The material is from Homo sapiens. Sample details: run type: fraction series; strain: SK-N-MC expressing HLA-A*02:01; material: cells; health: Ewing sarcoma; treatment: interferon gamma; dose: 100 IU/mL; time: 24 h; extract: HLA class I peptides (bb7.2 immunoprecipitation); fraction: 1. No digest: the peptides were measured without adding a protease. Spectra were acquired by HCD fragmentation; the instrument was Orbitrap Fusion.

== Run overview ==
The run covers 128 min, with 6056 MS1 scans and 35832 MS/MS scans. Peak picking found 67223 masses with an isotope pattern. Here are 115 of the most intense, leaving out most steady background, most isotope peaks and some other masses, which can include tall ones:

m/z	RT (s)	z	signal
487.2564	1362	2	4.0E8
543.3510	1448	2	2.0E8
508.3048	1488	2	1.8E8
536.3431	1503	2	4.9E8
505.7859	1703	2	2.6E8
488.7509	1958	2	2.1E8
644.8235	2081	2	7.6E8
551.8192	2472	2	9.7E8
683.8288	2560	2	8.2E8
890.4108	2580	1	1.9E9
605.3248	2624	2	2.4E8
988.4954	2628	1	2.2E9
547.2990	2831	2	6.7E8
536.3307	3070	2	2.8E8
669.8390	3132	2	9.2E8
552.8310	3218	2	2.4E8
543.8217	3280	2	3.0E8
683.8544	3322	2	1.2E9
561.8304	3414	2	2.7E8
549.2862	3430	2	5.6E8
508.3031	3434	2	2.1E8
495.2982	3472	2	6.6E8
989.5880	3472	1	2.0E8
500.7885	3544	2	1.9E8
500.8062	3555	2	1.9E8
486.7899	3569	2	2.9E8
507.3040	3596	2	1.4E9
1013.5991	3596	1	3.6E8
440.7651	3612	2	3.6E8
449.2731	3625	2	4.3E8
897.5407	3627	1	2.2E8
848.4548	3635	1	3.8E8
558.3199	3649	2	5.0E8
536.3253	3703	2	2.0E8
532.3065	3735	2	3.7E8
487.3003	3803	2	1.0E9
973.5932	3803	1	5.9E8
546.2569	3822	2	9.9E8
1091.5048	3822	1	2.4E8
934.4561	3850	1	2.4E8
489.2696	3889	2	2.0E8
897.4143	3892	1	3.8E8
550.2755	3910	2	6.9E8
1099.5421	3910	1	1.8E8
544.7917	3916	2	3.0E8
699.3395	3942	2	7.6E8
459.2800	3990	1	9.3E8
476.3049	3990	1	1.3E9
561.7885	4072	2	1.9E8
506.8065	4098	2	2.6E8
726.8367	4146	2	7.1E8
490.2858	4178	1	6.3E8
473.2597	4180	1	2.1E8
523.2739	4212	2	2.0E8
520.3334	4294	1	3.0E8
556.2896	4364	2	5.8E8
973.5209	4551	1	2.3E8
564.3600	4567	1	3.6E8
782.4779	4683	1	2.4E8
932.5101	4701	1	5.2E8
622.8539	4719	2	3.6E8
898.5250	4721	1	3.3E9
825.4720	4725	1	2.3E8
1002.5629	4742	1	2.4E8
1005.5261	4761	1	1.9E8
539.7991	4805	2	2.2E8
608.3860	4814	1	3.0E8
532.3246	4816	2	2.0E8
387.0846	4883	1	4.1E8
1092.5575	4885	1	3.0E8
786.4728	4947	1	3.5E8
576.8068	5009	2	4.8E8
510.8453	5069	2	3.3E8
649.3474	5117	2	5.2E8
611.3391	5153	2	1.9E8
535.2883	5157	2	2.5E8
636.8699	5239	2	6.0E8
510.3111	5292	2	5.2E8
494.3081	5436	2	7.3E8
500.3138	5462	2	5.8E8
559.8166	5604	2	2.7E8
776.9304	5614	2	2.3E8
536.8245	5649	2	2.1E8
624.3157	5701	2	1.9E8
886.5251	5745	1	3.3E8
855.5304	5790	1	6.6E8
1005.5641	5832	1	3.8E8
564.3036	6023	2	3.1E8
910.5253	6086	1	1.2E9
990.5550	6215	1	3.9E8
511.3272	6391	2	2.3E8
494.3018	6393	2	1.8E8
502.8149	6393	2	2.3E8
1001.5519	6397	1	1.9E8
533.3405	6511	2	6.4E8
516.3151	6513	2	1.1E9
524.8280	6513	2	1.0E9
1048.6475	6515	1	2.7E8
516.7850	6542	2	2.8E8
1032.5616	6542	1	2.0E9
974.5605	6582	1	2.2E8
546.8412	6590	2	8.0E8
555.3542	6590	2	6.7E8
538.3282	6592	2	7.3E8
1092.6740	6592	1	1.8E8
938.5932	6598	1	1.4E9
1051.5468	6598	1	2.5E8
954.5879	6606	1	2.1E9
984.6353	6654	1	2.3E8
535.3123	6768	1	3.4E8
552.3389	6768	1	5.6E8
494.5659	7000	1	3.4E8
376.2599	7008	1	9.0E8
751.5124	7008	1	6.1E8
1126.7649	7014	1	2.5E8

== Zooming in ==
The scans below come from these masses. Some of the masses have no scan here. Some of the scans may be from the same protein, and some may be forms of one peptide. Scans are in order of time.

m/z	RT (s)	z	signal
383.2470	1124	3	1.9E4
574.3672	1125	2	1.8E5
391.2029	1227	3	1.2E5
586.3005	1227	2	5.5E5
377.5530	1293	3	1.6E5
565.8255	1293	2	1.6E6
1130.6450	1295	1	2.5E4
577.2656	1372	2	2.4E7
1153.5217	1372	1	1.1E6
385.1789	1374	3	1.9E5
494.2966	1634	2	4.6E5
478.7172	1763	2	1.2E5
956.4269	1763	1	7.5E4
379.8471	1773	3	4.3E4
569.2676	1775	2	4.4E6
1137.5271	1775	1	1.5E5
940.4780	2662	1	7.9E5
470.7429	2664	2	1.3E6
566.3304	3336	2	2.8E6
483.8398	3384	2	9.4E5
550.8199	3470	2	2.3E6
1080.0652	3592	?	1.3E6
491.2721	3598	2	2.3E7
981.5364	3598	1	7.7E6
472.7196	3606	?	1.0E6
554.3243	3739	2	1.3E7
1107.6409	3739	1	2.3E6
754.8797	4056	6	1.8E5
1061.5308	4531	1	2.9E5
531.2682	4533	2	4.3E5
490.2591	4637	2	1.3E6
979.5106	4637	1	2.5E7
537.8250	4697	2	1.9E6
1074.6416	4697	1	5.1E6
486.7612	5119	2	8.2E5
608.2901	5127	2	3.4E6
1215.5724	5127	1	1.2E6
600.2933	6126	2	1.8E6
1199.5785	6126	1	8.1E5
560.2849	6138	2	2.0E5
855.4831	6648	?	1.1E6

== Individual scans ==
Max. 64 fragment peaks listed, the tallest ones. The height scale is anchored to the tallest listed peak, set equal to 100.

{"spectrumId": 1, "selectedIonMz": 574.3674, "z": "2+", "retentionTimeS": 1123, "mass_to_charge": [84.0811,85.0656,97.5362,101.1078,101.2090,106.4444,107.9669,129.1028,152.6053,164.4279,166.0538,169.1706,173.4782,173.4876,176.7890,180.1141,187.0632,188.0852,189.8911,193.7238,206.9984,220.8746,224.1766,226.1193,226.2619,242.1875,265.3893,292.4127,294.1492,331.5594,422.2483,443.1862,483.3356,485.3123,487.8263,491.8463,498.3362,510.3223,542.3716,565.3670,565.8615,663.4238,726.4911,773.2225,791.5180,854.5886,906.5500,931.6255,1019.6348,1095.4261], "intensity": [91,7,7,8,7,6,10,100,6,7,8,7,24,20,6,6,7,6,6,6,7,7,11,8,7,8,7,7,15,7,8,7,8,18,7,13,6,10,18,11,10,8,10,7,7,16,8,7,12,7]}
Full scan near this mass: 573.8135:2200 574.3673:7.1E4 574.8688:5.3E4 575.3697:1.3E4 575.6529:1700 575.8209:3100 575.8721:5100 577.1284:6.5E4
Peak annotations: 166.05 -> y1; 294.15 -> y2; 422.25 -> y3; 663.42 -> y5; 791.52 -> y6; 906.55 -> y7; 1019.63 -> y8; 510.32 -> y8 2+; 242.19 -> b2; 485.31 -> b4; 726.49 -> b6; 854.59 -> b7; 491.85 -> b8 2+; 224.18 -> b2-H2O; 483.34 -> b8-NH3 2+; 101.11 -> a1; 542.37 -> precursor-CH4SO 2+; 565.37 -> precursor-H2O 2+; 565.86 -> precursor-NH3 2+; 84.08 -> imm K-NH3
Best candidate: KLDKKLKKM[+15.9949]
Assignment confidence: 0.99
Other candidates: none found
Protein: Cyclic AMP-dependent transcription factor ATF-4 (ATF4, P18848)

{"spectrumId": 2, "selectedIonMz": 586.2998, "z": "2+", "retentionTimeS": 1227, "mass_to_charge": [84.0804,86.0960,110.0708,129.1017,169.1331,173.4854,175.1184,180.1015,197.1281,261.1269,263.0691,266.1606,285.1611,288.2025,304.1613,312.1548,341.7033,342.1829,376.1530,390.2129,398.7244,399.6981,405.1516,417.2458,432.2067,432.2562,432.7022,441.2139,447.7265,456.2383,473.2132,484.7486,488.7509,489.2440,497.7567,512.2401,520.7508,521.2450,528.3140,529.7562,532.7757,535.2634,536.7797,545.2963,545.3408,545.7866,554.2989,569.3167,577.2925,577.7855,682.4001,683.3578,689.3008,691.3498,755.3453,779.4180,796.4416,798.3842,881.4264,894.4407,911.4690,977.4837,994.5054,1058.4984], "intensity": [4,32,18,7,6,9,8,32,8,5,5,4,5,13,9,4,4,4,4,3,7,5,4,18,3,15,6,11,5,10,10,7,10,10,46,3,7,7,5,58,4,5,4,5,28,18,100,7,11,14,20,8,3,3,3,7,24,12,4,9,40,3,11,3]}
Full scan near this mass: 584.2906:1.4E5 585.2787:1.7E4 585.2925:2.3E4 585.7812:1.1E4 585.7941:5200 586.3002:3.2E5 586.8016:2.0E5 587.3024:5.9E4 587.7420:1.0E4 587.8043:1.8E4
Peak annotations: 288.20 -> y2; 417.25 -> y3; 545.34 -> y4; 682.40 -> y5; 341.70 -> y5 2+; 796.44 -> y6; 398.72 -> y6 2+; 911.47 -> y7; 456.24 -> y7 2+; 1058.50 -> y8; 529.76 -> y8 2+; 261.13 -> b2; 376.15 -> b3; 755.35 -> b6; 520.75 -> b8 2+; 528.31 -> y4-NH3; 779.42 -> y6-NH3; 390.21 -> y6-NH3 2+; 894.44 -> y7-NH3; 447.73 -> y7-NH3 2+; 994.51 -> y8-CH4SO; 497.76 -> y8-CH4SO 2+; 521.25 -> y8-NH3 2+; 197.13 -> b2-CH4SO; 312.15 -> b3-CH4SO; 691.35 -> b6-CH4SO; 512.24 -> b8-NH3 2+; 554.30 -> precursor-CH4SO 2+; 577.29 -> precursor-H2O 2+; 577.79 -> precursor-NH3 2+; 263.07 -> int. M[+15.9949]D; 266.16 -> int. HK; 84.08 -> imm K-NH3; 86.10 -> imm L/I; 110.07 -> imm H
Best candidate: IM[+15.9949]DNHKERI
Assignment confidence: 0.99
Other candidates: none found
Protein: DNA topoisomerase 1 (TOP1, P11387)

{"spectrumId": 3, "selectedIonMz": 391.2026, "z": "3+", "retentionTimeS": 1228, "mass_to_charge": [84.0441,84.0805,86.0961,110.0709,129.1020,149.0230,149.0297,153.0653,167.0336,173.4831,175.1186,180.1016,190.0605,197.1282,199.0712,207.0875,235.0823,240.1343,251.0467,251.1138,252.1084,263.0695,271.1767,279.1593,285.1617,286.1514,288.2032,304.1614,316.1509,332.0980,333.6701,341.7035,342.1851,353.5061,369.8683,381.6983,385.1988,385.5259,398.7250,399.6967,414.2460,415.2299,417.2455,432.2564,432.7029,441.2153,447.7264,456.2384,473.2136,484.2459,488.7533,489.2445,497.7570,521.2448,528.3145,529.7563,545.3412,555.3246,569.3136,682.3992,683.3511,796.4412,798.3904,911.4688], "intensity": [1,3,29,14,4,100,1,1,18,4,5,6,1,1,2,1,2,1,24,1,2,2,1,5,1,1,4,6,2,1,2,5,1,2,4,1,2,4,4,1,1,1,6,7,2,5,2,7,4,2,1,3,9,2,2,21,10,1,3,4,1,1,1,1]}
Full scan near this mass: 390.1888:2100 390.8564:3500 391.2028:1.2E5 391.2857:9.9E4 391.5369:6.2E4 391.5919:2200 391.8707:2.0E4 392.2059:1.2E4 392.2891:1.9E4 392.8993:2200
The same neutral mass as scan 2, in a different charge state and at about the same time. Recurring here: scan 2's y4, y5, y5 2+, y6, y6 2+, y7, y7 2+ and y8 2+.
Peak annotations: 288.20 -> y2; 417.25 -> y3; 545.34 -> y4; 682.40 -> y5; 341.70 -> y5 2+; 796.44 -> y6; 398.73 -> y6 2+; 911.47 -> y7; 456.24 -> y7 2+; 529.76 -> y8 2+; 353.51 -> y8 3+; 271.18 -> y2-NH3; 528.31 -> y4-NH3; 447.73 -> y7-NH3 2+; 497.76 -> y8-CH4SO 2+; 521.24 -> y8-NH3 2+; 197.13 -> b2-CH4SO; 369.87 -> precursor-CH4SO 3+; 385.20 -> precursor-H2O 3+; 385.53 -> precursor-NH3 3+; 414.25 -> int. KER; 84.04 -> imm E-H2O; 84.08 -> imm K-NH3; 86.10 -> imm L/I; 110.07 -> imm H
Best candidate: IM[+15.9949]DNHKERI
Assignment confidence: 0.99
Other candidates: none found
Protein: DNA topoisomerase 1 (TOP1, P11387)

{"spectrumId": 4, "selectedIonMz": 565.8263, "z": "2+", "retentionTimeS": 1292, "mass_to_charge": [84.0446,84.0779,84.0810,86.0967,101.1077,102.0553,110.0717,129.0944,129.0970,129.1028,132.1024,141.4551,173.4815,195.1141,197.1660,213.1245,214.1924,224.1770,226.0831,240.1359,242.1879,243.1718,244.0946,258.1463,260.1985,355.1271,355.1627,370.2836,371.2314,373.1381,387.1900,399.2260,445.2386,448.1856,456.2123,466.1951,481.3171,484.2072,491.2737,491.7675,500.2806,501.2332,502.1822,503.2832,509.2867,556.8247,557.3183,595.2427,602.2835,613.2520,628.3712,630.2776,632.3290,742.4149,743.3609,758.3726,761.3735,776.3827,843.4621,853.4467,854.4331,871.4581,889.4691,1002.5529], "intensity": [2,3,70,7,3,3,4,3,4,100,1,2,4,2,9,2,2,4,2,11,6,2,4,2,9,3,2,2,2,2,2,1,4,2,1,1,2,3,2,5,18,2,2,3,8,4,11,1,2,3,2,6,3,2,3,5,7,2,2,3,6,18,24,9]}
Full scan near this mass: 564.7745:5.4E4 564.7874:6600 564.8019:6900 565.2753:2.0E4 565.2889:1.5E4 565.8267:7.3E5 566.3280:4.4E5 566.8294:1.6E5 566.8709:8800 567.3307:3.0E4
Peak annotations: 132.10 -> y1; 260.20 -> y2; 503.28 -> y4; 632.33 -> y5; 761.37 -> y6; 889.47 -> y7; 445.24 -> y7 2+; 1002.55 -> y8; 242.19 -> b2; 370.28 -> b3; 628.37 -> b5; 742.41 -> b6; 871.46 -> b7; 500.28 -> b8 2+; 243.17 -> y2-NH3; 371.23 -> y3-H2O; 743.36 -> y6-H2O; 224.18 -> b2-H2O; 481.32 -> b4-H2O; 853.45 -> b7-H2O; 854.43 -> b7-NH3; 491.27 -> b8-H2O 2+; 491.77 -> b8-NH3 2+; 101.11 -> a1; 214.19 -> a2; 843.46 -> a7; 556.82 -> precursor-H2O 2+; 557.32 -> precursor-NH3 2+; 355.13 -> int. EEN-H2O; 373.14 -> int. EEN; 387.19 -> int. KEE; 501.23 -> int. KEEN; 502.18 -> int. EENE; 84.04 -> imm E-H2O; 84.08 -> imm K-NH3; 86.10 -> imm L/I; 102.06 -> imm E
Best candidate: KIKEENEKL
Assignment confidence: 0.99
Other candidates: none found
Protein: DNA topoisomerase 1 (TOP1, P11387)

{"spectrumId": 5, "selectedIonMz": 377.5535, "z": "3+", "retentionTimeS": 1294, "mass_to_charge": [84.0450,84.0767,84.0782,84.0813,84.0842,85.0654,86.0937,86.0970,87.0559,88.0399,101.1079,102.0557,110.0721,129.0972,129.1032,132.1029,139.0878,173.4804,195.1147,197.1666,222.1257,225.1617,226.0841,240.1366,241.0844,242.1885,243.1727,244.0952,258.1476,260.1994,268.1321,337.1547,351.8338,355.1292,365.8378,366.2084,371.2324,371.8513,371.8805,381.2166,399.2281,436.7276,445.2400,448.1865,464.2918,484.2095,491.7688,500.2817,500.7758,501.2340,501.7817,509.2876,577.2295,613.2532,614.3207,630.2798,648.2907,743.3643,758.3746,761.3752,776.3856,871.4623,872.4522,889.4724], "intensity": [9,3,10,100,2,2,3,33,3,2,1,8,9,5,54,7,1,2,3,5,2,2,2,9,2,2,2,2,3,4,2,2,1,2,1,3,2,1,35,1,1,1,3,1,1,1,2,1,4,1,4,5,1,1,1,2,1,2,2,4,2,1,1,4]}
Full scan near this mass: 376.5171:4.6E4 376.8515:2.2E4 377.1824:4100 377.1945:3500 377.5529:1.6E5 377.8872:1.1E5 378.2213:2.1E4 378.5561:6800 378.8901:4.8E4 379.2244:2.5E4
Same neutral mass as scan 4, in a different charge state and at about the same time. Shared peaks include that scan's b2, b7, b8 2+, y1, y2, y6, y7 and y7 2+.
Peak annotations: 132.10 -> y1; 260.20 -> y2; 761.38 -> y6; 889.47 -> y7; 445.24 -> y7 2+; 501.78 -> y8 2+; 242.19 -> b2; 871.46 -> b7; 500.28 -> b8 2+; 243.17 -> y2-NH3; 371.23 -> y3-H2O; 614.32 -> y5-H2O; 743.36 -> y6-H2O; 872.45 -> y7-NH3; 436.73 -> y7-NH3 2+; 225.16 -> b2-NH3; 491.77 -> b8-NH3 2+; 101.11 -> a1; 371.88 -> precursor-NH3 3+; 501.23 -> int. KEEN; 84.05 -> imm E-H2O; 84.08 -> imm K-NH3; 86.10 -> imm L/I; 87.06 -> imm N; 102.06 -> imm E
Best candidate: KIKEENEKL
Assignment confidence: 0.99
Other candidates: none found
Protein: DNA topoisomerase 1 (TOP1, P11387)

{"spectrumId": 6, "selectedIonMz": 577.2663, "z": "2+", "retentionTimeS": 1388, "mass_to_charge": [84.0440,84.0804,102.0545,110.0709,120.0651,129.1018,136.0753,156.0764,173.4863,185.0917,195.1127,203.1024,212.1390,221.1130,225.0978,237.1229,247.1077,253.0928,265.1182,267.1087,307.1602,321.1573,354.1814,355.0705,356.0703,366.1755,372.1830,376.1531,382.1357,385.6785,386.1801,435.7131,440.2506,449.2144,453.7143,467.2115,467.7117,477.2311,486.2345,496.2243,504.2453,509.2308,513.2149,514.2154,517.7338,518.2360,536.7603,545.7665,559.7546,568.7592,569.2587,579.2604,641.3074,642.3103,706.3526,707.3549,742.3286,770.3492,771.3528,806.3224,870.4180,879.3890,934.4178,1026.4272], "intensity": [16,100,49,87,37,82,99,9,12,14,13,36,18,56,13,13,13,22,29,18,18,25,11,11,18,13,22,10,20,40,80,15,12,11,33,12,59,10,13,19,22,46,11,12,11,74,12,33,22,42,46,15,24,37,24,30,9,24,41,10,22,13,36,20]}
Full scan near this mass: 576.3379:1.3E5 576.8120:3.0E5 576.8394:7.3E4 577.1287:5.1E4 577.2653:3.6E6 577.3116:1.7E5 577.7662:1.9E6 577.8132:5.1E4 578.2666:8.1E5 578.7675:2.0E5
Peak annotations: 120.07 -> y1; 221.11 -> y2; 513.21 -> y4; 504.25 -> b4; 641.31 -> b5; 321.16 -> b5 2+; 770.35 -> b6; 385.68 -> b6 2+; 467.21 -> b7 2+; 517.73 -> b8 2+; 102.05 -> y1-H2O; 203.10 -> y2-H2O; 212.14 -> b2-CH4SO; 440.25 -> b4-CH4SO; 486.23 -> b4-H2O; 706.35 -> b6-CH4SO; 366.18 -> int. LDH; 376.15 -> int. M[+15.9949]LD; 382.14 -> int. DHE; 84.04 -> imm E-H2O; 84.08 -> imm K-NH3; 110.07 -> imm H; 136.08 -> imm Y
Best candidate: KM[+15.9949]LDHEYTT
Assignment confidence: 0.98
Other candidates: none found
Protein: DNA topoisomerase 1 (TOP1, P11387)

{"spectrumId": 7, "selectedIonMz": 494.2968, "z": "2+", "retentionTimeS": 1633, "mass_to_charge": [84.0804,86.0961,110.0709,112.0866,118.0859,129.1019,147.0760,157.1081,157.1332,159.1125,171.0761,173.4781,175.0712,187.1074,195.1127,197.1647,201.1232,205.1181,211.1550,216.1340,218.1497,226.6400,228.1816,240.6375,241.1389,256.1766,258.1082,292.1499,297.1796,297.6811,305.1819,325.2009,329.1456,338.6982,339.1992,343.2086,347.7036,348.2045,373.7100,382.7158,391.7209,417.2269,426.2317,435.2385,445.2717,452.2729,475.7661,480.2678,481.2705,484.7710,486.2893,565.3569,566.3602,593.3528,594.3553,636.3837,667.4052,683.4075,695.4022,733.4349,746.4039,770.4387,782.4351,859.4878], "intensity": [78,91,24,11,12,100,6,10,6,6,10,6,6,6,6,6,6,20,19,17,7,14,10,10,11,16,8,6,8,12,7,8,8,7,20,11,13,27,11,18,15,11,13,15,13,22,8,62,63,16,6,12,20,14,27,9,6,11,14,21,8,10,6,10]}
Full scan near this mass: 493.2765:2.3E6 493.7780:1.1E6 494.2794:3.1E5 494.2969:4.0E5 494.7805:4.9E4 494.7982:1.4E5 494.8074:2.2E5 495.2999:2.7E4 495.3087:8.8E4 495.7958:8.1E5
Peak annotations: 218.15 -> y2; 305.18 -> y3; 746.40 -> y7; 373.71 -> y7 2+; 859.49 -> y8; 683.41 -> b6; 770.44 -> b7; 201.12 -> y2-NH3; 241.14 -> b4-H2O 2+; 329.15 -> int. QEA; 84.08 -> imm K-NH3; 86.10 -> imm L/I
Best candidate: KLQEALSKA
Assignment confidence: 0.98
Other candidates: none found
Protein: Selenocysteine insertion sequence-binding protein 2-like (SECISBP2L, Q93073)

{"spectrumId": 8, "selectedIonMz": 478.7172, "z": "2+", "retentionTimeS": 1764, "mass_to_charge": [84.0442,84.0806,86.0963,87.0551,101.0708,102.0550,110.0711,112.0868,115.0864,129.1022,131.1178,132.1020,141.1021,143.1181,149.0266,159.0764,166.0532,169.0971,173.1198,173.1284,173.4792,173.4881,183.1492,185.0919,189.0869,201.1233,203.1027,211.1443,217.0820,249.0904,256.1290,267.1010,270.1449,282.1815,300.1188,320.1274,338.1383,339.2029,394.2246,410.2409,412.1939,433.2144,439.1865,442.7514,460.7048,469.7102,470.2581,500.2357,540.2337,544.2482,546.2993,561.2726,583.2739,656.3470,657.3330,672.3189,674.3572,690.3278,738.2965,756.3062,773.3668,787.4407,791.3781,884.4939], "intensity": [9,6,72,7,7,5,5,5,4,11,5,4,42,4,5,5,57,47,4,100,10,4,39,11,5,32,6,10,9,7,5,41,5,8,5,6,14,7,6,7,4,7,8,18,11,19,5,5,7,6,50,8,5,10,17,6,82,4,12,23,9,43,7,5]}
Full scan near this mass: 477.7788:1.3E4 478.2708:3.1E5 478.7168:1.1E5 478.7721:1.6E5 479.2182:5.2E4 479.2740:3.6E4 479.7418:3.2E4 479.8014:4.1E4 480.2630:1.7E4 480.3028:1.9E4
Peak annotations: 166.05 -> y1; 267.10 -> y2; 338.14 -> y3; 439.19 -> y4; 540.23 -> y5; 756.31 -> y7; 201.12 -> b2; 690.33 -> b7; 791.38 -> b8; 203.10 -> y2-CH4SO; 249.09 -> y2-H2O; 320.13 -> y3-H2O; 738.30 -> y7-H2O; 270.14 -> b3-H2O; 500.24 -> b5-H2O; 672.32 -> b7-H2O; 773.37 -> b8-H2O; 173.13 -> a2; 469.71 -> precursor-H2O 2+; 189.09 -> int. SE-CO; 217.08 -> int. SE; 84.04 -> imm E-H2O; 86.10 -> imm L/I; 102.06 -> imm E
Best candidate: SLSETTATM[+15.9949]
Assignment confidence: 0.99
Other candidates: none found
Protein: Selenocysteine insertion sequence-binding protein 2-like (SECISBP2L, Q93073)

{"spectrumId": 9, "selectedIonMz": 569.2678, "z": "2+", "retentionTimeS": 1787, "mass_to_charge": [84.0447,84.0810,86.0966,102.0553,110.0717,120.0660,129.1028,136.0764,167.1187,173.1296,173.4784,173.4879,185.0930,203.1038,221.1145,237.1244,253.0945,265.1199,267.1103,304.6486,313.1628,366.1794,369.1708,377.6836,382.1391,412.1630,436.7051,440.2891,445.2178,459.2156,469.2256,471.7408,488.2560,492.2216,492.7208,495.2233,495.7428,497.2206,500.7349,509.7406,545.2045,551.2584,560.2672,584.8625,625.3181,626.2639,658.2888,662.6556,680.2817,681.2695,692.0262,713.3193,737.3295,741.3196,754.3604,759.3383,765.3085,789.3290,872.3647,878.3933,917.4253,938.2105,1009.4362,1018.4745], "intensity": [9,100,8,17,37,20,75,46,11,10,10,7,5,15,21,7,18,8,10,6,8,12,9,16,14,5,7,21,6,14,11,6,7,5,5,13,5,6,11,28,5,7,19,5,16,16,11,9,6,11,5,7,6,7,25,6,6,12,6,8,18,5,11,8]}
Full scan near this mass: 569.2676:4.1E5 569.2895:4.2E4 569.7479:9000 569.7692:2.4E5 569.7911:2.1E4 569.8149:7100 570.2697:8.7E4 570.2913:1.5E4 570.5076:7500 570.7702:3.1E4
Compared with scan 6, the neutral mass is about 16.00 Da lighter. Shared peaks include that scan's y1 and y2. Moved by the same mass, divided by the ion's charge: scan 6's b4 to 488.26, b5 to 625.32, b5 2+ to 313.16, b6 to 754.36, b6 2+ to 377.68.
Peak annotations: 120.07 -> y1; 221.11 -> y2; 765.31 -> y6; 878.39 -> y7; 1009.44 -> y8; 488.26 -> b4; 625.32 -> b5; 313.16 -> b5 2+; 754.36 -> b6; 377.68 -> b6 2+; 917.43 -> b7; 459.22 -> b7 2+; 1018.47 -> b8; 509.74 -> b8 2+; 102.06 -> y1-H2O; 203.10 -> y2-H2O; 304.65 -> b5-NH3 2+; 737.33 -> b6-NH3; 369.17 -> b6-NH3 2+; 500.73 -> b8-H2O 2+; 560.27 -> precursor-H2O 2+; 237.12 -> int. YT-CO; 253.09 -> int. DH; 265.12 -> int. YT; 267.11 -> int. HE; 366.18 -> int. LDH; 382.14 -> int. DHE; 495.22 -> int. LDHE; 497.22 -> int. MLDH; 545.20 -> int. DHEY; 84.04 -> imm E-H2O; 84.08 -> imm K-NH3; 86.10 -> imm L/I; 110.07 -> imm H; 136.08 -> imm Y
Best candidate: KMLDHEYTT
Assignment confidence: 0.99
Other candidates: none found
Protein: DNA topoisomerase 1 (TOP1, P11387)

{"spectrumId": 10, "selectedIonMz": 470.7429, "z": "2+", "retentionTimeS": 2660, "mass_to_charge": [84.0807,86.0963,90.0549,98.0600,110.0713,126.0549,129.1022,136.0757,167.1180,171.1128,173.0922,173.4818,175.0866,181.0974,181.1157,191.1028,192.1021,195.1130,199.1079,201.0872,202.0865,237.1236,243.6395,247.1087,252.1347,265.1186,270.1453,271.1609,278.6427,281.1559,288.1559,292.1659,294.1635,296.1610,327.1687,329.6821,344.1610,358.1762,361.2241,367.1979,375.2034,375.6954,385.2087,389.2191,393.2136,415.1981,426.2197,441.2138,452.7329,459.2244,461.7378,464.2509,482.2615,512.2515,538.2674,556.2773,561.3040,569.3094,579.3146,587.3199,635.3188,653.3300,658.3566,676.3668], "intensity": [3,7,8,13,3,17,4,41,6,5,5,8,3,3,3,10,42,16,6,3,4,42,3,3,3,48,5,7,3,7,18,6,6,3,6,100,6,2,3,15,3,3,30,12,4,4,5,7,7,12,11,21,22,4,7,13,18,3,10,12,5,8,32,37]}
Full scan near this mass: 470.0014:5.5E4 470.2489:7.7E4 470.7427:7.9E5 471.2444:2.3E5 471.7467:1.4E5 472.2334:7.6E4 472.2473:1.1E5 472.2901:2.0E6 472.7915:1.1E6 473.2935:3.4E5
Peak annotations: 90.05 -> y1; 191.10 -> y2; 288.16 -> y3; 385.21 -> y4; 482.26 -> y5; 579.31 -> y6; 676.37 -> y7; 265.12 -> b2; 459.22 -> b4; 556.28 -> b5; 653.33 -> b6; 173.09 -> y2-H2O; 270.15 -> y3-H2O; 367.20 -> y4-H2O; 464.25 -> y5-H2O; 561.30 -> y6-H2O; 658.36 -> y7-H2O; 247.11 -> b2-H2O; 344.16 -> b3-H2O; 441.21 -> b4-H2O; 538.27 -> b5-H2O; 635.32 -> b6-H2O; 237.12 -> a2; 461.74 -> precursor-H2O 2+; 167.12 -> int. PP-CO; 171.11 -> int. TP-CO; 181.10 -> int. TP-H2O; 195.11 -> int. PP; 199.11 -> int. TP; 292.17 -> int. PPP; 296.16 -> int. TPP; 389.22 -> int. PPPP; 393.21 -> int. TPPP; 587.32 -> int. PPPPPT; 136.08 -> imm Y
Best candidate: YTPPPPPTA
Assignment confidence: 0.99
Other candidates: none found
Protein: Heterogeneous nuclear ribonucleoprotein U-like protein 1 (HNRNPUL1, Q9BUJ2)

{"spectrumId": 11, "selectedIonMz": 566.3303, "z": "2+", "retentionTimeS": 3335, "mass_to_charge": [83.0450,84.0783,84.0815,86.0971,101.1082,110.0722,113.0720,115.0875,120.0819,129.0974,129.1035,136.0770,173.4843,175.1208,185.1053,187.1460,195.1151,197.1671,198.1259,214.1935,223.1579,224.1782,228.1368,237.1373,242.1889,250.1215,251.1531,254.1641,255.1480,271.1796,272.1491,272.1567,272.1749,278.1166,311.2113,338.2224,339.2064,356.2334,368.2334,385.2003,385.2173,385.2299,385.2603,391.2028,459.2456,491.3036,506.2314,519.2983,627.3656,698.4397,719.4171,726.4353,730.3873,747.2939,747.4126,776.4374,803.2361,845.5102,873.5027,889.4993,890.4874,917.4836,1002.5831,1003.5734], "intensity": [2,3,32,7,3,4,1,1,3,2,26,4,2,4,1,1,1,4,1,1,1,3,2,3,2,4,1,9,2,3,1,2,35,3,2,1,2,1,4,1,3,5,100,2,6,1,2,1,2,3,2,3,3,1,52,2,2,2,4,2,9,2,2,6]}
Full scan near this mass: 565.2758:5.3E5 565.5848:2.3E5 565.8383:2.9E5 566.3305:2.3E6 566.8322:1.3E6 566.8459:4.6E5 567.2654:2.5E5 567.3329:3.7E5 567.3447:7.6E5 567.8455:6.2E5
Peak annotations: 385.26 -> y3; 776.44 -> y6; 890.49 -> y7; 1003.57 -> y8; 242.19 -> b2; 356.23 -> b3; 519.30 -> b4; 747.41 -> b6; 271.18 -> y2-NH3; 368.23 -> y3-NH3; 224.18 -> b2-H2O; 338.22 -> b3-H2O; 339.21 -> b3-NH3; 730.39 -> b6-NH3; 101.11 -> a1; 214.19 -> a2; 491.30 -> a4; 719.42 -> a6; 228.14 -> int. LN; 250.12 -> int. NY-CO; 254.16 -> int. PR; 278.12 -> int. NY; 391.20 -> int. LNY; 506.23 -> int. NYLD; 84.08 -> imm K-NH3; 86.10 -> imm L/I; 136.08 -> imm Y
Best candidate: KLNYLDPRI
Assignment confidence: 0.99
Other candidates: none found
Protein: DNA topoisomerase 1 (TOP1, P11387) (or a close relative)

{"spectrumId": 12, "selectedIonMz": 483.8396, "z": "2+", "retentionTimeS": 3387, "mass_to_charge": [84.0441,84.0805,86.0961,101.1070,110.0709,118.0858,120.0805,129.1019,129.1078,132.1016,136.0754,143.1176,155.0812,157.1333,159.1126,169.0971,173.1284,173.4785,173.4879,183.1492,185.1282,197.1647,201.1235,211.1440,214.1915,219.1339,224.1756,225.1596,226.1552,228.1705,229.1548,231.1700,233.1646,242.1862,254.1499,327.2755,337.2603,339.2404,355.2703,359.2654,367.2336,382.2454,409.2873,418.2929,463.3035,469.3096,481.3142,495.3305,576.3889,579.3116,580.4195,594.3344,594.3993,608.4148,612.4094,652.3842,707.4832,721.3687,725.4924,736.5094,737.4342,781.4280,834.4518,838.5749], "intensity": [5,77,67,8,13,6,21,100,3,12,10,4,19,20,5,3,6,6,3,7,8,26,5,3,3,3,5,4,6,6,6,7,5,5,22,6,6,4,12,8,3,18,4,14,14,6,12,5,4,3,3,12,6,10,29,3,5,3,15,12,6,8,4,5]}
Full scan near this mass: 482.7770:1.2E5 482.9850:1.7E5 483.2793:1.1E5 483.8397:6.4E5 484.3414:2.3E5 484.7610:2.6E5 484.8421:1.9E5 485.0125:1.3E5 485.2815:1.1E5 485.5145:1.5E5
Peak annotations: 132.10 -> y1; 231.17 -> y2; 359.27 -> y3; 612.41 -> y6; 725.49 -> y7; 838.57 -> y8; 242.19 -> b2; 355.27 -> b3; 608.41 -> b6; 736.51 -> b7; 418.29 -> b8 2+; 224.18 -> b2-H2O; 225.16 -> b2-NH3; 337.26 -> b3-H2O; 409.29 -> b8-H2O 2+; 101.11 -> a1; 214.19 -> a2; 327.28 -> a3; 580.42 -> a6; 254.15 -> int. PGV; 367.23 -> int. LPGV; 382.25 -> int. PGVK; 481.31 -> int. PGVKV; 84.08 -> imm K-NH3; 86.10 -> imm L/I
Best candidate: KILPGVKVI
Assignment confidence: 0.99
Other candidates: none found
Protein: Disco-interacting protein 2 homolog A (DIP2A, Q14689)

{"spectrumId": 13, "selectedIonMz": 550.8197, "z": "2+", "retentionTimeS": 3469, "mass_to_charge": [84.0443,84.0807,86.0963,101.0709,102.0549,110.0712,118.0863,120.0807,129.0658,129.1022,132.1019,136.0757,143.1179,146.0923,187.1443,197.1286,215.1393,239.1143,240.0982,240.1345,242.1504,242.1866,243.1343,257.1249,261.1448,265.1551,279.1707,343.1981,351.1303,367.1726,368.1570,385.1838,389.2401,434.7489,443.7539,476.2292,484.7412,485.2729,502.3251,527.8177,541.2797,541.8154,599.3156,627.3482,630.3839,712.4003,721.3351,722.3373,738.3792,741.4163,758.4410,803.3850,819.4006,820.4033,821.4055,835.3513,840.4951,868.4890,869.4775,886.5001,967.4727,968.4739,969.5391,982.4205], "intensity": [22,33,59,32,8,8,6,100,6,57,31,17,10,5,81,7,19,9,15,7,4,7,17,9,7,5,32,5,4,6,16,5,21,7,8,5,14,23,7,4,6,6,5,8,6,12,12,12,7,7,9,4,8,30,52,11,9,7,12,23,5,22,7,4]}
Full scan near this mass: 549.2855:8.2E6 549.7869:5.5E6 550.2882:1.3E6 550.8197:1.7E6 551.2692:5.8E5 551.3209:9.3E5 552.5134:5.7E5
Peak annotations: 132.10 -> y1; 261.14 -> y2; 389.24 -> y3; 502.33 -> y4; 630.38 -> y5; 758.44 -> y6; 886.50 -> y7; 443.75 -> y7 2+; 215.14 -> b2; 343.20 -> b3; 599.32 -> b5; 712.40 -> b6; 840.50 -> b7; 969.54 -> b8; 485.27 -> b8 2+; 243.13 -> y2-H2O; 741.42 -> y6-NH3; 868.49 -> y7-H2O; 869.48 -> y7-NH3; 434.75 -> y7-H2O 2+; 197.13 -> b2-H2O; 187.14 -> a2; 541.82 -> precursor-H2O 2+; 385.18 -> int. QQQ; 84.04 -> imm E-H2O; 84.08 -> imm K-NH3; 86.10 -> imm L/I; 101.07 -> imm Q; 102.05 -> imm E
Best candidate: TLQQQLKEL
Assignment confidence: 0.99
Other candidates: none found
Protein: DNA topoisomerase 1 (TOP1, P11387)

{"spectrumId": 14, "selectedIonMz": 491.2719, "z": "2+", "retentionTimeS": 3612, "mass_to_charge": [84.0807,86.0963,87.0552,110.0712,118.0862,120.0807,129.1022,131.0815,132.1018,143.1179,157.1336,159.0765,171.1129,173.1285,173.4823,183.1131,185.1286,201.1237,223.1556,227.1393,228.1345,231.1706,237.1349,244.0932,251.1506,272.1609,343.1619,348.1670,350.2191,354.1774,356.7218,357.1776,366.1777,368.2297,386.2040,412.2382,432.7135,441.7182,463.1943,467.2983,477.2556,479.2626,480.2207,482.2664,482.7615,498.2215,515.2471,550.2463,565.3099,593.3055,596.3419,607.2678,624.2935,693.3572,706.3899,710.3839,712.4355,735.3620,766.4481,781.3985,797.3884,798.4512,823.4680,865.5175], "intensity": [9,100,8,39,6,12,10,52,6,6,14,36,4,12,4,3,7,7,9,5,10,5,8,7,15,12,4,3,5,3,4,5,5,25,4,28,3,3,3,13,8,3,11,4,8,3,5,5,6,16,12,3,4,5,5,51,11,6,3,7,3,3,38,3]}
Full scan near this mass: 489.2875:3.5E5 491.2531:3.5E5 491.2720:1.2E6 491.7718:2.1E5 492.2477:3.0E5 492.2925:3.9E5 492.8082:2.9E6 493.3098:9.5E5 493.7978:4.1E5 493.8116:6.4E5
Peak annotations: 118.09 -> y1; 231.17 -> y2; 368.23 -> y3; 467.30 -> y4; 596.34 -> y5; 710.38 -> y6; 823.47 -> y7; 412.24 -> y7 2+; 159.08 -> b2; 272.16 -> b3; 386.20 -> b4; 515.25 -> b5; 350.22 -> y3-H2O; 693.36 -> y6-NH3; 498.22 -> b5-NH3; 131.08 -> a2; 482.27 -> precursor-H2O 2+; 482.76 -> precursor-NH3 2+; 157.13 -> int. AL-CO; 185.13 -> int. AL; 223.16 -> int. HL-CO; 228.13 -> int. LN; 237.13 -> int. VH; 244.09 -> int. NE; 251.15 -> int. HL; 343.16 -> int. NEV; 348.17 -> int. EVH-H2O; 357.18 -> int. LNE; 366.18 -> int. EVH; 479.26 -> int. EVHL; 480.22 -> int. NEVH; 86.10 -> imm L/I; 87.06 -> imm N; 110.07 -> imm H
Best candidate: SALNEVHLV
Assignment confidence: 0.99
Other candidates: none found
Protein: E3 ubiquitin-protein ligase UBR4 (UBR4, Q5T4S7)

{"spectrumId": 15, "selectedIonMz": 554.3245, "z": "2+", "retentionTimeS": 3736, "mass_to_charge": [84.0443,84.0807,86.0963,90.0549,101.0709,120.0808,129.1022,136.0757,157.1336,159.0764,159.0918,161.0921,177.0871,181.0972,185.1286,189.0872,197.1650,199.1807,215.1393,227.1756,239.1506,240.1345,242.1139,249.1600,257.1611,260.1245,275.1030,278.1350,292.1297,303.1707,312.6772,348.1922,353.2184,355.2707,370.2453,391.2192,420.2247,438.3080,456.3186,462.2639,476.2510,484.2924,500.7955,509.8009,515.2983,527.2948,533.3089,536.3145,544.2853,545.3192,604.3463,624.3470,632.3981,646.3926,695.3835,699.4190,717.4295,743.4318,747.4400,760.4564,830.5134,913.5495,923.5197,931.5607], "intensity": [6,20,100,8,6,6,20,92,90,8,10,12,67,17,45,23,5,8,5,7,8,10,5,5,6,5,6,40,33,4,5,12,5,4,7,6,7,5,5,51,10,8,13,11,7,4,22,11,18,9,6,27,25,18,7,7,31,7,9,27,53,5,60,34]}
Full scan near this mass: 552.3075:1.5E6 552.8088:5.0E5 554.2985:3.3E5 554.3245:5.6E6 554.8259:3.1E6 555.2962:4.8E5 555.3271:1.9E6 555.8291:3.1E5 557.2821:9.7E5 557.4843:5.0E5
Peak annotations: 90.05 -> y1; 177.09 -> y2; 278.14 -> y3; 391.22 -> y4; 632.40 -> y6; 760.46 -> y7; 923.52 -> y8; 462.26 -> y8 2+; 185.13 -> b2; 348.19 -> b3; 476.25 -> b4; 604.35 -> b5; 717.43 -> b6; 830.51 -> b7; 931.56 -> b8; 509.80 -> b9 2+; 159.08 -> y2-H2O; 260.12 -> y3-H2O; 743.43 -> y7-NH3; 699.42 -> b6-H2O; 913.55 -> b8-H2O; 500.80 -> b9-H2O 2+; 157.13 -> a2; 545.32 -> precursor-H2O 2+; 161.09 -> int. TS-CO; 189.09 -> int. TS; 199.18 -> int. LI-CO; 215.14 -> int. IT; 227.18 -> int. LI; 257.16 -> int. QK; 292.13 -> int. YQ; 355.27 -> int. KLI; 370.25 -> int. QKL; 420.22 -> int. YQK; 456.32 -> int. KLIT; 533.31 -> int. LYQK; 84.04 -> imm Q-NH3; 84.08 -> imm K-NH3; 86.10 -> imm L/I; 101.07 -> imm Q; 136.08 -> imm Y
Best candidate: ALYQKLITSA
Assignment confidence: 0.99
Other candidates: none found
Protein: E3 ubiquitin-protein ligase UBR4 (UBR4, Q5T4S7)

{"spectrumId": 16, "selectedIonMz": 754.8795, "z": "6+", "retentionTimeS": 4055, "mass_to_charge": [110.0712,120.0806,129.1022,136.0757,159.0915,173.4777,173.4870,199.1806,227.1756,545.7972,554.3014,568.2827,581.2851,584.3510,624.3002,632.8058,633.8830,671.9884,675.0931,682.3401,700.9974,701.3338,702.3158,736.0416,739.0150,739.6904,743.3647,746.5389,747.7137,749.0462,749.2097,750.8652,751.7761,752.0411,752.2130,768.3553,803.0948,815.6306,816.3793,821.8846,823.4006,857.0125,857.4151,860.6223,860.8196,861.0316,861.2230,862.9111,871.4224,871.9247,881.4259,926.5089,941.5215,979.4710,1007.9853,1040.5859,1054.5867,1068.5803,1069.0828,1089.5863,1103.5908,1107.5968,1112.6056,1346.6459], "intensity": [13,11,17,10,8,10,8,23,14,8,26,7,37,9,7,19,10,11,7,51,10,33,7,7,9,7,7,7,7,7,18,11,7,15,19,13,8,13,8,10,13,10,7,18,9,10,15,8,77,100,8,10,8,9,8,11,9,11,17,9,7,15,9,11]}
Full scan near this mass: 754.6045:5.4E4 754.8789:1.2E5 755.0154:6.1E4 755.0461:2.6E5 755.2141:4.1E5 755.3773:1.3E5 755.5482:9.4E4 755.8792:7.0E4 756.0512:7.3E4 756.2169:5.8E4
Peak annotations: -
Best candidate: none found

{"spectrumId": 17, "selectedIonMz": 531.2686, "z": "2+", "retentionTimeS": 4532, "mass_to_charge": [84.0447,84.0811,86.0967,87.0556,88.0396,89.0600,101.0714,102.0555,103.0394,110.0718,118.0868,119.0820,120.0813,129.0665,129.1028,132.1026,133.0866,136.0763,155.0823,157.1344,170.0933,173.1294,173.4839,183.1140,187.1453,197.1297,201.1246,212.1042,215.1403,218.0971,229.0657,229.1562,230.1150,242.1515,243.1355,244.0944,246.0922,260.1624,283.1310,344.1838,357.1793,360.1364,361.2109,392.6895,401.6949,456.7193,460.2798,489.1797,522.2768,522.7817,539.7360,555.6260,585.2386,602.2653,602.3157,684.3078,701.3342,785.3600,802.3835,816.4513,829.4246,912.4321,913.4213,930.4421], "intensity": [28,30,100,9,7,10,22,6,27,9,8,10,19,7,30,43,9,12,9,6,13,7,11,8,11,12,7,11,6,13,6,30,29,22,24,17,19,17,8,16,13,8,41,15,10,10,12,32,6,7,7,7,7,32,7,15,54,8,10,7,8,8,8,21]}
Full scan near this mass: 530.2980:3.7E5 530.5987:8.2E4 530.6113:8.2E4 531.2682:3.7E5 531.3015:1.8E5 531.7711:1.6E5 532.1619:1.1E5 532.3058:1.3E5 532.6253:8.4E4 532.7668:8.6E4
Peak annotations: 132.10 -> y1; 260.16 -> y2; 361.21 -> y3; 460.28 -> y4; 816.45 -> y7; 246.09 -> b2; 360.14 -> b3; 489.18 -> b4; 602.27 -> b5; 701.33 -> b6; 802.38 -> b7; 930.44 -> b8; 242.15 -> y2-H2O; 243.14 -> y2-NH3; 344.18 -> y3-NH3; 229.07 -> b2-NH3; 585.24 -> b5-NH3; 684.31 -> b6-NH3; 785.36 -> b7-NH3; 912.43 -> b8-H2O; 913.42 -> b8-NH3; 87.06 -> a1; 218.10 -> a2; 173.13 -> int. VT-CO; 183.11 -> int. VT-H2O; 201.12 -> int. VT; 212.10 -> int. TQ-H2O; 230.12 -> int. TQ; 244.09 -> int. NE; 357.18 -> int. NEI; 84.04 -> imm E-H2O; 86.10 -> imm L/I; 101.07 -> imm Q; 102.06 -> imm E
Best candidate: NMNEIVTQI
Assignment confidence: 0.99
Other candidates: none found
Protein: AP-3 complex subunit sigma-1 (AP3S1, Q92572)

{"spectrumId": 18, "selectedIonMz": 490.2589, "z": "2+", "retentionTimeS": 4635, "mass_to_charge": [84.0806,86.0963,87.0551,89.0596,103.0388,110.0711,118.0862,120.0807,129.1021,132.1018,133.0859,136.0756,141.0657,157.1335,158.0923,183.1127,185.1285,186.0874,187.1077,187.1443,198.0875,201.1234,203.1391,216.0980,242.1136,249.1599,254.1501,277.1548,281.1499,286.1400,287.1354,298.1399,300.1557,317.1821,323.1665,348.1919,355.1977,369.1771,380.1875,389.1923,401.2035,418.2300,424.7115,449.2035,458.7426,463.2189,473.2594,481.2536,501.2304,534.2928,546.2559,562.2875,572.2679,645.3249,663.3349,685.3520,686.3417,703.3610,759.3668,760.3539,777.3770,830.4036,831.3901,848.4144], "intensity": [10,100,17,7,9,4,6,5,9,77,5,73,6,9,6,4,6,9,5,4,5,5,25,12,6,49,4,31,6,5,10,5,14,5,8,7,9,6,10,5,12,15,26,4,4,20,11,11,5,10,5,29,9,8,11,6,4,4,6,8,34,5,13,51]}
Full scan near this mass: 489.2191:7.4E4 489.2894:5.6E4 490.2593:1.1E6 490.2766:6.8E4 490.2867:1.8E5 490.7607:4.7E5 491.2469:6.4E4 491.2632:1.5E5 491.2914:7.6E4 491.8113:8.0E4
Peak annotations: 132.10 -> y1; 203.14 -> y2; 317.18 -> y3; 418.23 -> y4; 703.36 -> y7; 277.15 -> b2; 348.19 -> b3; 463.22 -> b4; 562.29 -> b5; 663.33 -> b6; 777.38 -> b7; 848.41 -> b8; 185.13 -> y2-H2O; 300.16 -> y3-NH3; 401.20 -> y4-NH3; 685.35 -> y7-H2O; 686.34 -> y7-NH3; 645.32 -> b6-H2O; 759.37 -> b7-H2O; 760.35 -> b7-NH3; 830.40 -> b8-H2O; 831.39 -> b8-NH3; 249.16 -> a2; 534.29 -> a5; 481.25 -> precursor-H2O 2+; 158.09 -> int. NA-CO; 183.11 -> int. VT-H2O; 186.09 -> int. NA; 198.09 -> int. TN-H2O; 201.12 -> int. VT; 216.10 -> int. TN; 286.14 -> int. ADV; 287.14 -> int. TNA; 86.10 -> imm L/I; 87.06 -> imm N; 136.08 -> imm Y
Best candidate: YLADVTNAL
Assignment confidence: 0.99
Other candidates: none found
Protein: E3 ubiquitin-protein ligase UBR4 (UBR4, Q5T4S7)

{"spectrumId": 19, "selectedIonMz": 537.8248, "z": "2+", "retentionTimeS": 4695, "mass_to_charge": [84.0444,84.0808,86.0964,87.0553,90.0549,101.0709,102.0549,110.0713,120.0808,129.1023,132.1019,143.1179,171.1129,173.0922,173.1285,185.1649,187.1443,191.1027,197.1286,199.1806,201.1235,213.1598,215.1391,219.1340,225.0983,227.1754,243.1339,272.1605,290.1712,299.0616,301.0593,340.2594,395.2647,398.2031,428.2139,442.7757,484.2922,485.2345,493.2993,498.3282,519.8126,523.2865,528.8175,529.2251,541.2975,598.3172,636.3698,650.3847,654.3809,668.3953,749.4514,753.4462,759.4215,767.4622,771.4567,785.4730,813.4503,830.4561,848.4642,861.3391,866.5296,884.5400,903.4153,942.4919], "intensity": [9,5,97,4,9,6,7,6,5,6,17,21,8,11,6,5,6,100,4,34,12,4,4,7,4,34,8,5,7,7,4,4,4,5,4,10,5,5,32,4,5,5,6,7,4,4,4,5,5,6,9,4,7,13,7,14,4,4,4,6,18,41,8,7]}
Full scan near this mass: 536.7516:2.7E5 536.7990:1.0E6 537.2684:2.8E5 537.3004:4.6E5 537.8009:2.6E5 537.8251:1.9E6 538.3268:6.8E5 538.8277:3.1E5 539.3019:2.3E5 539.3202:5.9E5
Peak annotations: 90.05 -> y1; 191.10 -> y2; 290.17 -> y3; 848.46 -> y9; 227.18 -> b2; 340.26 -> b3; 498.33 -> b5; 785.47 -> b8; 884.54 -> b9; 173.09 -> y2-H2O; 272.16 -> y3-H2O; 830.46 -> y9-H2O; 668.40 -> b7-H2O; 767.46 -> b8-H2O; 866.53 -> b9-H2O; 199.18 -> a2; 528.82 -> precursor-H2O 2+; 143.12 -> int. LG-CO; 171.11 -> int. LG; 173.13 -> int. VT-CO; 201.12 -> int. VT; 86.10 -> imm L/I
Best candidate: ILLGTTSVVTA
Assignment confidence: 0.99
Other candidates: none found
Protein: Mitochondrial ubiquitin ligase activator of NFKB 1 (MUL1, Q969V5)

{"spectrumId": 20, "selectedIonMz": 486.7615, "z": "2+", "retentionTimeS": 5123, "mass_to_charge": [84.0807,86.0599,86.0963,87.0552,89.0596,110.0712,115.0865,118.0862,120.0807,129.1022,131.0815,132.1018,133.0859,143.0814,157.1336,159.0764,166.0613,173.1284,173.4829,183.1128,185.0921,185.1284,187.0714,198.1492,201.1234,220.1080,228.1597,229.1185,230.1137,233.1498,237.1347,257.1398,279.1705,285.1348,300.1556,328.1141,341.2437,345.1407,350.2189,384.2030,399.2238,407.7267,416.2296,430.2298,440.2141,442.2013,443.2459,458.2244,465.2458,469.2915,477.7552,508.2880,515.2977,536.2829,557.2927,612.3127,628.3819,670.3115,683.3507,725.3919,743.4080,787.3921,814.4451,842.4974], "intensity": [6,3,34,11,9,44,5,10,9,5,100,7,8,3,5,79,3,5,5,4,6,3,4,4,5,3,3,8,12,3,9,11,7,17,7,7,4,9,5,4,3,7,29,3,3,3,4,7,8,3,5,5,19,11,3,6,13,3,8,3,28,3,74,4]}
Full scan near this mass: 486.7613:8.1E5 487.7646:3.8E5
Peak annotations: 132.10 -> y1; 279.17 -> y2; 416.23 -> y3; 515.30 -> y4; 628.38 -> y5; 743.41 -> y6; 814.45 -> y7; 407.73 -> y7 2+; 443.25 -> y8 2+; 159.08 -> b2; 230.11 -> b3; 345.14 -> b4; 458.22 -> b5; 557.29 -> b6; 725.39 -> y6-H2O; 440.21 -> b5-H2O; 131.08 -> a2; 430.23 -> a5; 477.76 -> precursor-H2O 2+; 115.09 -> int. AA-CO; 143.08 -> int. AA; 187.07 -> int. AD; 201.12 -> int. DL-CO; 229.12 -> int. DL; 237.13 -> int. VH; 257.14 -> int. HF-CO; 285.13 -> int. HF; 300.16 -> int. ADL; 350.22 -> int. LVH; 384.20 -> int. VHF; 399.22 -> int. ADLV; 465.25 -> int. DLVH; 86.10 -> imm L/I; 110.07 -> imm H; 120.08 -> imm F
Best candidate: SAADLVHFL
Assignment confidence: 0.99
Other candidates: none found
Protein: Epidermal growth factor receptor kinase substrate 8 (EPS8, Q12929)

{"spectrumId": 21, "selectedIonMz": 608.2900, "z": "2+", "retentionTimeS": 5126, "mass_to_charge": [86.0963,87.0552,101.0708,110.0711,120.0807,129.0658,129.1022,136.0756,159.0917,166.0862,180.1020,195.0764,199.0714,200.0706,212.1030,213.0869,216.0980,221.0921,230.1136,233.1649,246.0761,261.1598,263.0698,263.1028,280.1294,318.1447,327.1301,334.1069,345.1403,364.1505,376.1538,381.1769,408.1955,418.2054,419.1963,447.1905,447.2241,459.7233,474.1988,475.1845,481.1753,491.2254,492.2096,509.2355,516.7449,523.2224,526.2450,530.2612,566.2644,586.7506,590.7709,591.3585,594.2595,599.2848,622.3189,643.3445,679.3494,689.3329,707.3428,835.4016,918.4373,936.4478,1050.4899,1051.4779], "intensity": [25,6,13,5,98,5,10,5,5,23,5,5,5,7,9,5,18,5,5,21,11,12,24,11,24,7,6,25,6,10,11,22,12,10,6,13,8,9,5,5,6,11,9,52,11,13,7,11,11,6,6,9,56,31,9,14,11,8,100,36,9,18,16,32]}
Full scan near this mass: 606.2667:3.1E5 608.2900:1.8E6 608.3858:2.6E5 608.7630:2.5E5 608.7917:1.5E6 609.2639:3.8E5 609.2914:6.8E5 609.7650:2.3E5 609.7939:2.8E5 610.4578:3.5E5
Peak annotations: 166.09 -> y1; 280.13 -> y2; 381.18 -> y3; 509.24 -> y4; 622.32 -> y5; 261.16 -> b2; 408.20 -> b3; 523.22 -> b4; 594.26 -> b5; 707.34 -> b6; 835.40 -> b7; 936.45 -> b8; 1050.49 -> b9; 263.10 -> y2-NH3; 364.15 -> y3-NH3; 491.23 -> y4-H2O; 492.21 -> y4-NH3; 1051.48 -> y9-NH3; 530.26 -> b5-CH4SO; 643.34 -> b6-CH4SO; 689.33 -> b6-H2O; 918.44 -> b8-H2O; 233.16 -> a2; 566.26 -> a5; 679.35 -> a6; 599.28 -> precursor-H2O 2+; 212.10 -> int. QT-H2O; 216.10 -> int. TN; 230.11 -> int. QT; 263.07 -> int. M[+15.9949]D; 334.11 -> int. M[+15.9949]DA; 376.15 -> int. LM[+15.9949]D; 447.19 -> int. LM[+15.9949]DA; 86.10 -> imm L/I; 87.06 -> imm N; 101.07 -> imm Q; 120.08 -> imm F
Best candidate: FLM[+15.9949]DAIQTNF
Assignment confidence: 0.99
Other candidates: none found
Protein: E3 ubiquitin-protein ligase UBR4 (UBR4, Q5T4S7)

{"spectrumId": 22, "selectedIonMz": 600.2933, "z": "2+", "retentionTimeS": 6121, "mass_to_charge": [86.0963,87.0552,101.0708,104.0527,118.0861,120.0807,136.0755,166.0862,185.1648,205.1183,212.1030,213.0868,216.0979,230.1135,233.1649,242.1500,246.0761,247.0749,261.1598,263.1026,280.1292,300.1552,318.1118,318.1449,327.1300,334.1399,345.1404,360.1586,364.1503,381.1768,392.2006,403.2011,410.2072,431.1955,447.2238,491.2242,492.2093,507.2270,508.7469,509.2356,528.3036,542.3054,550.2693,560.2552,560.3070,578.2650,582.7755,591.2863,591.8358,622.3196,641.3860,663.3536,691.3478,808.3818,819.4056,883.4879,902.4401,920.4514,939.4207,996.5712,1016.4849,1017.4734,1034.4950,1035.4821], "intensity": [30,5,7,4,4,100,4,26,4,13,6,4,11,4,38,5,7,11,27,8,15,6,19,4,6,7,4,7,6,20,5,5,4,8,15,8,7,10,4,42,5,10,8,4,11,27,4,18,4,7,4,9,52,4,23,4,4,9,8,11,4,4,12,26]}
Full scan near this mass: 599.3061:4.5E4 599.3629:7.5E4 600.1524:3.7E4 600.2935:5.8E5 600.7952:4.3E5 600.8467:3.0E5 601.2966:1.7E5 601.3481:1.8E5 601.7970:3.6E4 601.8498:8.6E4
Compared with scan 21, this peptide measures about 15.99 Da lighter. The peaks in common include scan 21's b2, y1, y2, y3, y4 and y5. Moved by the same mass: that scan's b3 to 392.20, b4 to 507.23, b5 to 578.27, b6 to 691.35, b7 to 819.41.
Peak annotations: 166.09 -> y1; 280.13 -> y2; 381.18 -> y3; 509.24 -> y4; 622.32 -> y5; 808.38 -> y7; 939.42 -> y8; 261.16 -> b2; 392.20 -> b3; 507.23 -> b4; 578.27 -> b5; 691.35 -> b6; 819.41 -> b7; 920.45 -> b8; 1034.50 -> b9; 263.10 -> y2-NH3; 364.15 -> y3-NH3; 491.22 -> y4-H2O; 492.21 -> y4-NH3; 1035.48 -> y9-NH3; 560.26 -> b5-H2O; 902.44 -> b8-H2O; 1016.48 -> b9-H2O; 1017.47 -> b9-NH3; 233.16 -> a2; 550.27 -> a5; 663.35 -> a6; 591.29 -> precursor-H2O 2+; 212.10 -> int. QT-H2O; 216.10 -> int. TN; 230.11 -> int. QT; 242.15 -> int. IQ; 247.07 -> int. MD; 300.16 -> int. DAI; 318.11 -> int. MDA; 360.16 -> int. LMD; 431.20 -> int. LMDA; 86.10 -> imm L/I; 87.06 -> imm N; 101.07 -> imm Q; 104.05 -> imm M; 120.08 -> imm F
Best candidate: FLMDAIQTNF
Assignment confidence: 0.99
Other candidates: none found
Protein: E3 ubiquitin-protein ligase UBR4 (UBR4, Q5T4S7)
Another precursor seems to contribute: VLSDIIQNLSV (2+), giving 118.09 -> y1; 205.12 -> y2; 528.30 -> b5; 560.31 -> y5; 641.39 -> b6; 883.49 -> b8; 996.57 -> b9

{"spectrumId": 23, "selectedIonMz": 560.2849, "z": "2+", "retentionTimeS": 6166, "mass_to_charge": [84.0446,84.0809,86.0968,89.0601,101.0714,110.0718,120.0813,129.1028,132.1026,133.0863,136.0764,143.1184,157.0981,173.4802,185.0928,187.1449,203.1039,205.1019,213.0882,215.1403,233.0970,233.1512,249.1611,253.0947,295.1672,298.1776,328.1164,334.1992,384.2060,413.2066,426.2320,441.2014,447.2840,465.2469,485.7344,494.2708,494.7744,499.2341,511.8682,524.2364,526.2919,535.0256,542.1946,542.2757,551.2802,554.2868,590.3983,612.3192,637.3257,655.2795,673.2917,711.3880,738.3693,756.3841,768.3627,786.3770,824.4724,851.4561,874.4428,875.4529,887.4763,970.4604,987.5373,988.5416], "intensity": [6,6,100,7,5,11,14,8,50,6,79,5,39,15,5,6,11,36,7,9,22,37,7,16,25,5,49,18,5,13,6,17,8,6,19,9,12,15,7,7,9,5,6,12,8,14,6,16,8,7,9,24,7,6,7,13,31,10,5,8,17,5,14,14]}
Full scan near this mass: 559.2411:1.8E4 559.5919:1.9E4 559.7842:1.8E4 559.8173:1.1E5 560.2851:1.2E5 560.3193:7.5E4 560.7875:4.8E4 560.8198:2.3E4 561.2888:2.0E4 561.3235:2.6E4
Peak annotations: 132.10 -> y1; 233.15 -> y2; 334.20 -> y3; 447.28 -> y4; 887.48 -> y8; 233.10 -> b2; 673.29 -> b6; 786.38 -> b7; 215.14 -> y2-H2O; 542.19 -> b5-H2O; 655.28 -> b6-H2O; 768.36 -> b7-H2O; 970.46 -> b9-H2O; 205.10 -> a2; 551.28 -> precursor-H2O 2+; 328.12 -> int. PDD; 441.20 -> int. PDDL; 554.29 -> int. PDDLL; 86.10 -> imm L/I
Best candidate: TMPDDLLTTL
Assignment confidence: 0.99
Other candidates: none found
Protein: Cyclic AMP-dependent transcription factor ATF-4 (ATF4, P18848)

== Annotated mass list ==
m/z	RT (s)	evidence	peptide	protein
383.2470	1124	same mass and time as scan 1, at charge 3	KLDKKLKKM[+15.9949]	ATF4
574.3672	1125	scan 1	KLDKKLKKM[+15.9949]	ATF4
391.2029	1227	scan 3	IM[+15.9949]DNHKERI	TOP1
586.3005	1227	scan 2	IM[+15.9949]DNHKERI	TOP1
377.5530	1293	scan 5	KIKEENEKL	TOP1
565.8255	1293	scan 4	KIKEENEKL	TOP1
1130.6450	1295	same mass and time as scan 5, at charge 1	KIKEENEKL	TOP1
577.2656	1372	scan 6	KM[+15.9949]LDHEYTT	TOP1
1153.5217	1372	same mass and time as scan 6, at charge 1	KM[+15.9949]LDHEYTT	TOP1
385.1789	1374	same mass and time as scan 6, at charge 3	KM[+15.9949]LDHEYTT	TOP1
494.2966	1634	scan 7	KLQEALSKA	SECISBP2L
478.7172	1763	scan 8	SLSETTATM[+15.9949]	SECISBP2L
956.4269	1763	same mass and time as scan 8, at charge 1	SLSETTATM[+15.9949]	SECISBP2L
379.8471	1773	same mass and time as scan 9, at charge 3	KMLDHEYTT	TOP1
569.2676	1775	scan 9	KMLDHEYTT	TOP1
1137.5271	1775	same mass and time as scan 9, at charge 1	KMLDHEYTT	TOP1
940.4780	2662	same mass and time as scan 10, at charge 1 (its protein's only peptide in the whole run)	YTPPPPPTA	HNRNPUL1 (rests on one peptide)
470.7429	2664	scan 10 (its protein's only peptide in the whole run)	YTPPPPPTA	HNRNPUL1 (rests on one peptide)
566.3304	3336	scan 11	KLNYLDPRI	TOP1 (or a close relative)
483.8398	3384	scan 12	KILPGVKVI	DIP2A
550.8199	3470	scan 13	TLQQQLKEL	TOP1
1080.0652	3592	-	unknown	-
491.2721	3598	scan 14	SALNEVHLV	UBR4
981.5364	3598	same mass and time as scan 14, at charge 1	SALNEVHLV	UBR4
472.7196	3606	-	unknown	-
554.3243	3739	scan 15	ALYQKLITSA	UBR4
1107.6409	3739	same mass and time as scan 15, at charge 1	ALYQKLITSA	UBR4
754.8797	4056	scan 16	unknown	-
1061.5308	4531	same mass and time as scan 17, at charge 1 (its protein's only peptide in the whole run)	NMNEIVTQI	AP3S1 (rests on one peptide)
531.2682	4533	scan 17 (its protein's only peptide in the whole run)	NMNEIVTQI	AP3S1 (rests on one peptide)
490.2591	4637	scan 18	YLADVTNAL	UBR4
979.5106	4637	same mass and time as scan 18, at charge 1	YLADVTNAL	UBR4
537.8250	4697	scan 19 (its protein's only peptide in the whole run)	ILLGTTSVVTA	MUL1 (rests on one peptide)
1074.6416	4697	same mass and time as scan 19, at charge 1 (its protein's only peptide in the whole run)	ILLGTTSVVTA	MUL1 (rests on one peptide)
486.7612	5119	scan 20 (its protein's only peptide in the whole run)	SAADLVHFL	EPS8 (rests on one peptide)
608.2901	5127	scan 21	FLM[+15.9949]DAIQTNF	UBR4
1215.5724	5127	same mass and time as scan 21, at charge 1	FLM[+15.9949]DAIQTNF	UBR4
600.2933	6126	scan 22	FLMDAIQTNF	UBR4
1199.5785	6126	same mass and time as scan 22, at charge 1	FLMDAIQTNF	UBR4
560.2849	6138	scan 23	TMPDDLLTTL	ATF4
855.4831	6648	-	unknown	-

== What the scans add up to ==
- Scans 1 and 23: 2 peptides of Cyclic AMP-dependent transcription factor ATF-4 (ATF4, P18848). These scans cover residues 107-116 and 277-285 of its 351 residues.
- Scans 2, 3, 4, 5, 6, 9, 11 and 13: 5 peptides of DNA topoisomerase 1 (TOP1, P11387). These scans cover residues 262-270, 326-334, 342-350, 597-605 and 720-728 of its 765 residues. 1 of the peptides could also come from a close relative.
- Scans 7 and 8: 2 peptides of Selenocysteine insertion sequence-binding protein 2-like (SECISBP2L, Q93073). These scans cover residues 231-239 and 471-479 of its 1101 residues.
- Scans 14, 15, 18, 21 and 22: 4 peptides of E3 ubiquitin-protein ligase UBR4 (UBR4, Q5T4S7). These scans cover residues 1602-1610, 1817-1826, 3046-3054 and 4185-4194 of its 5183 residues.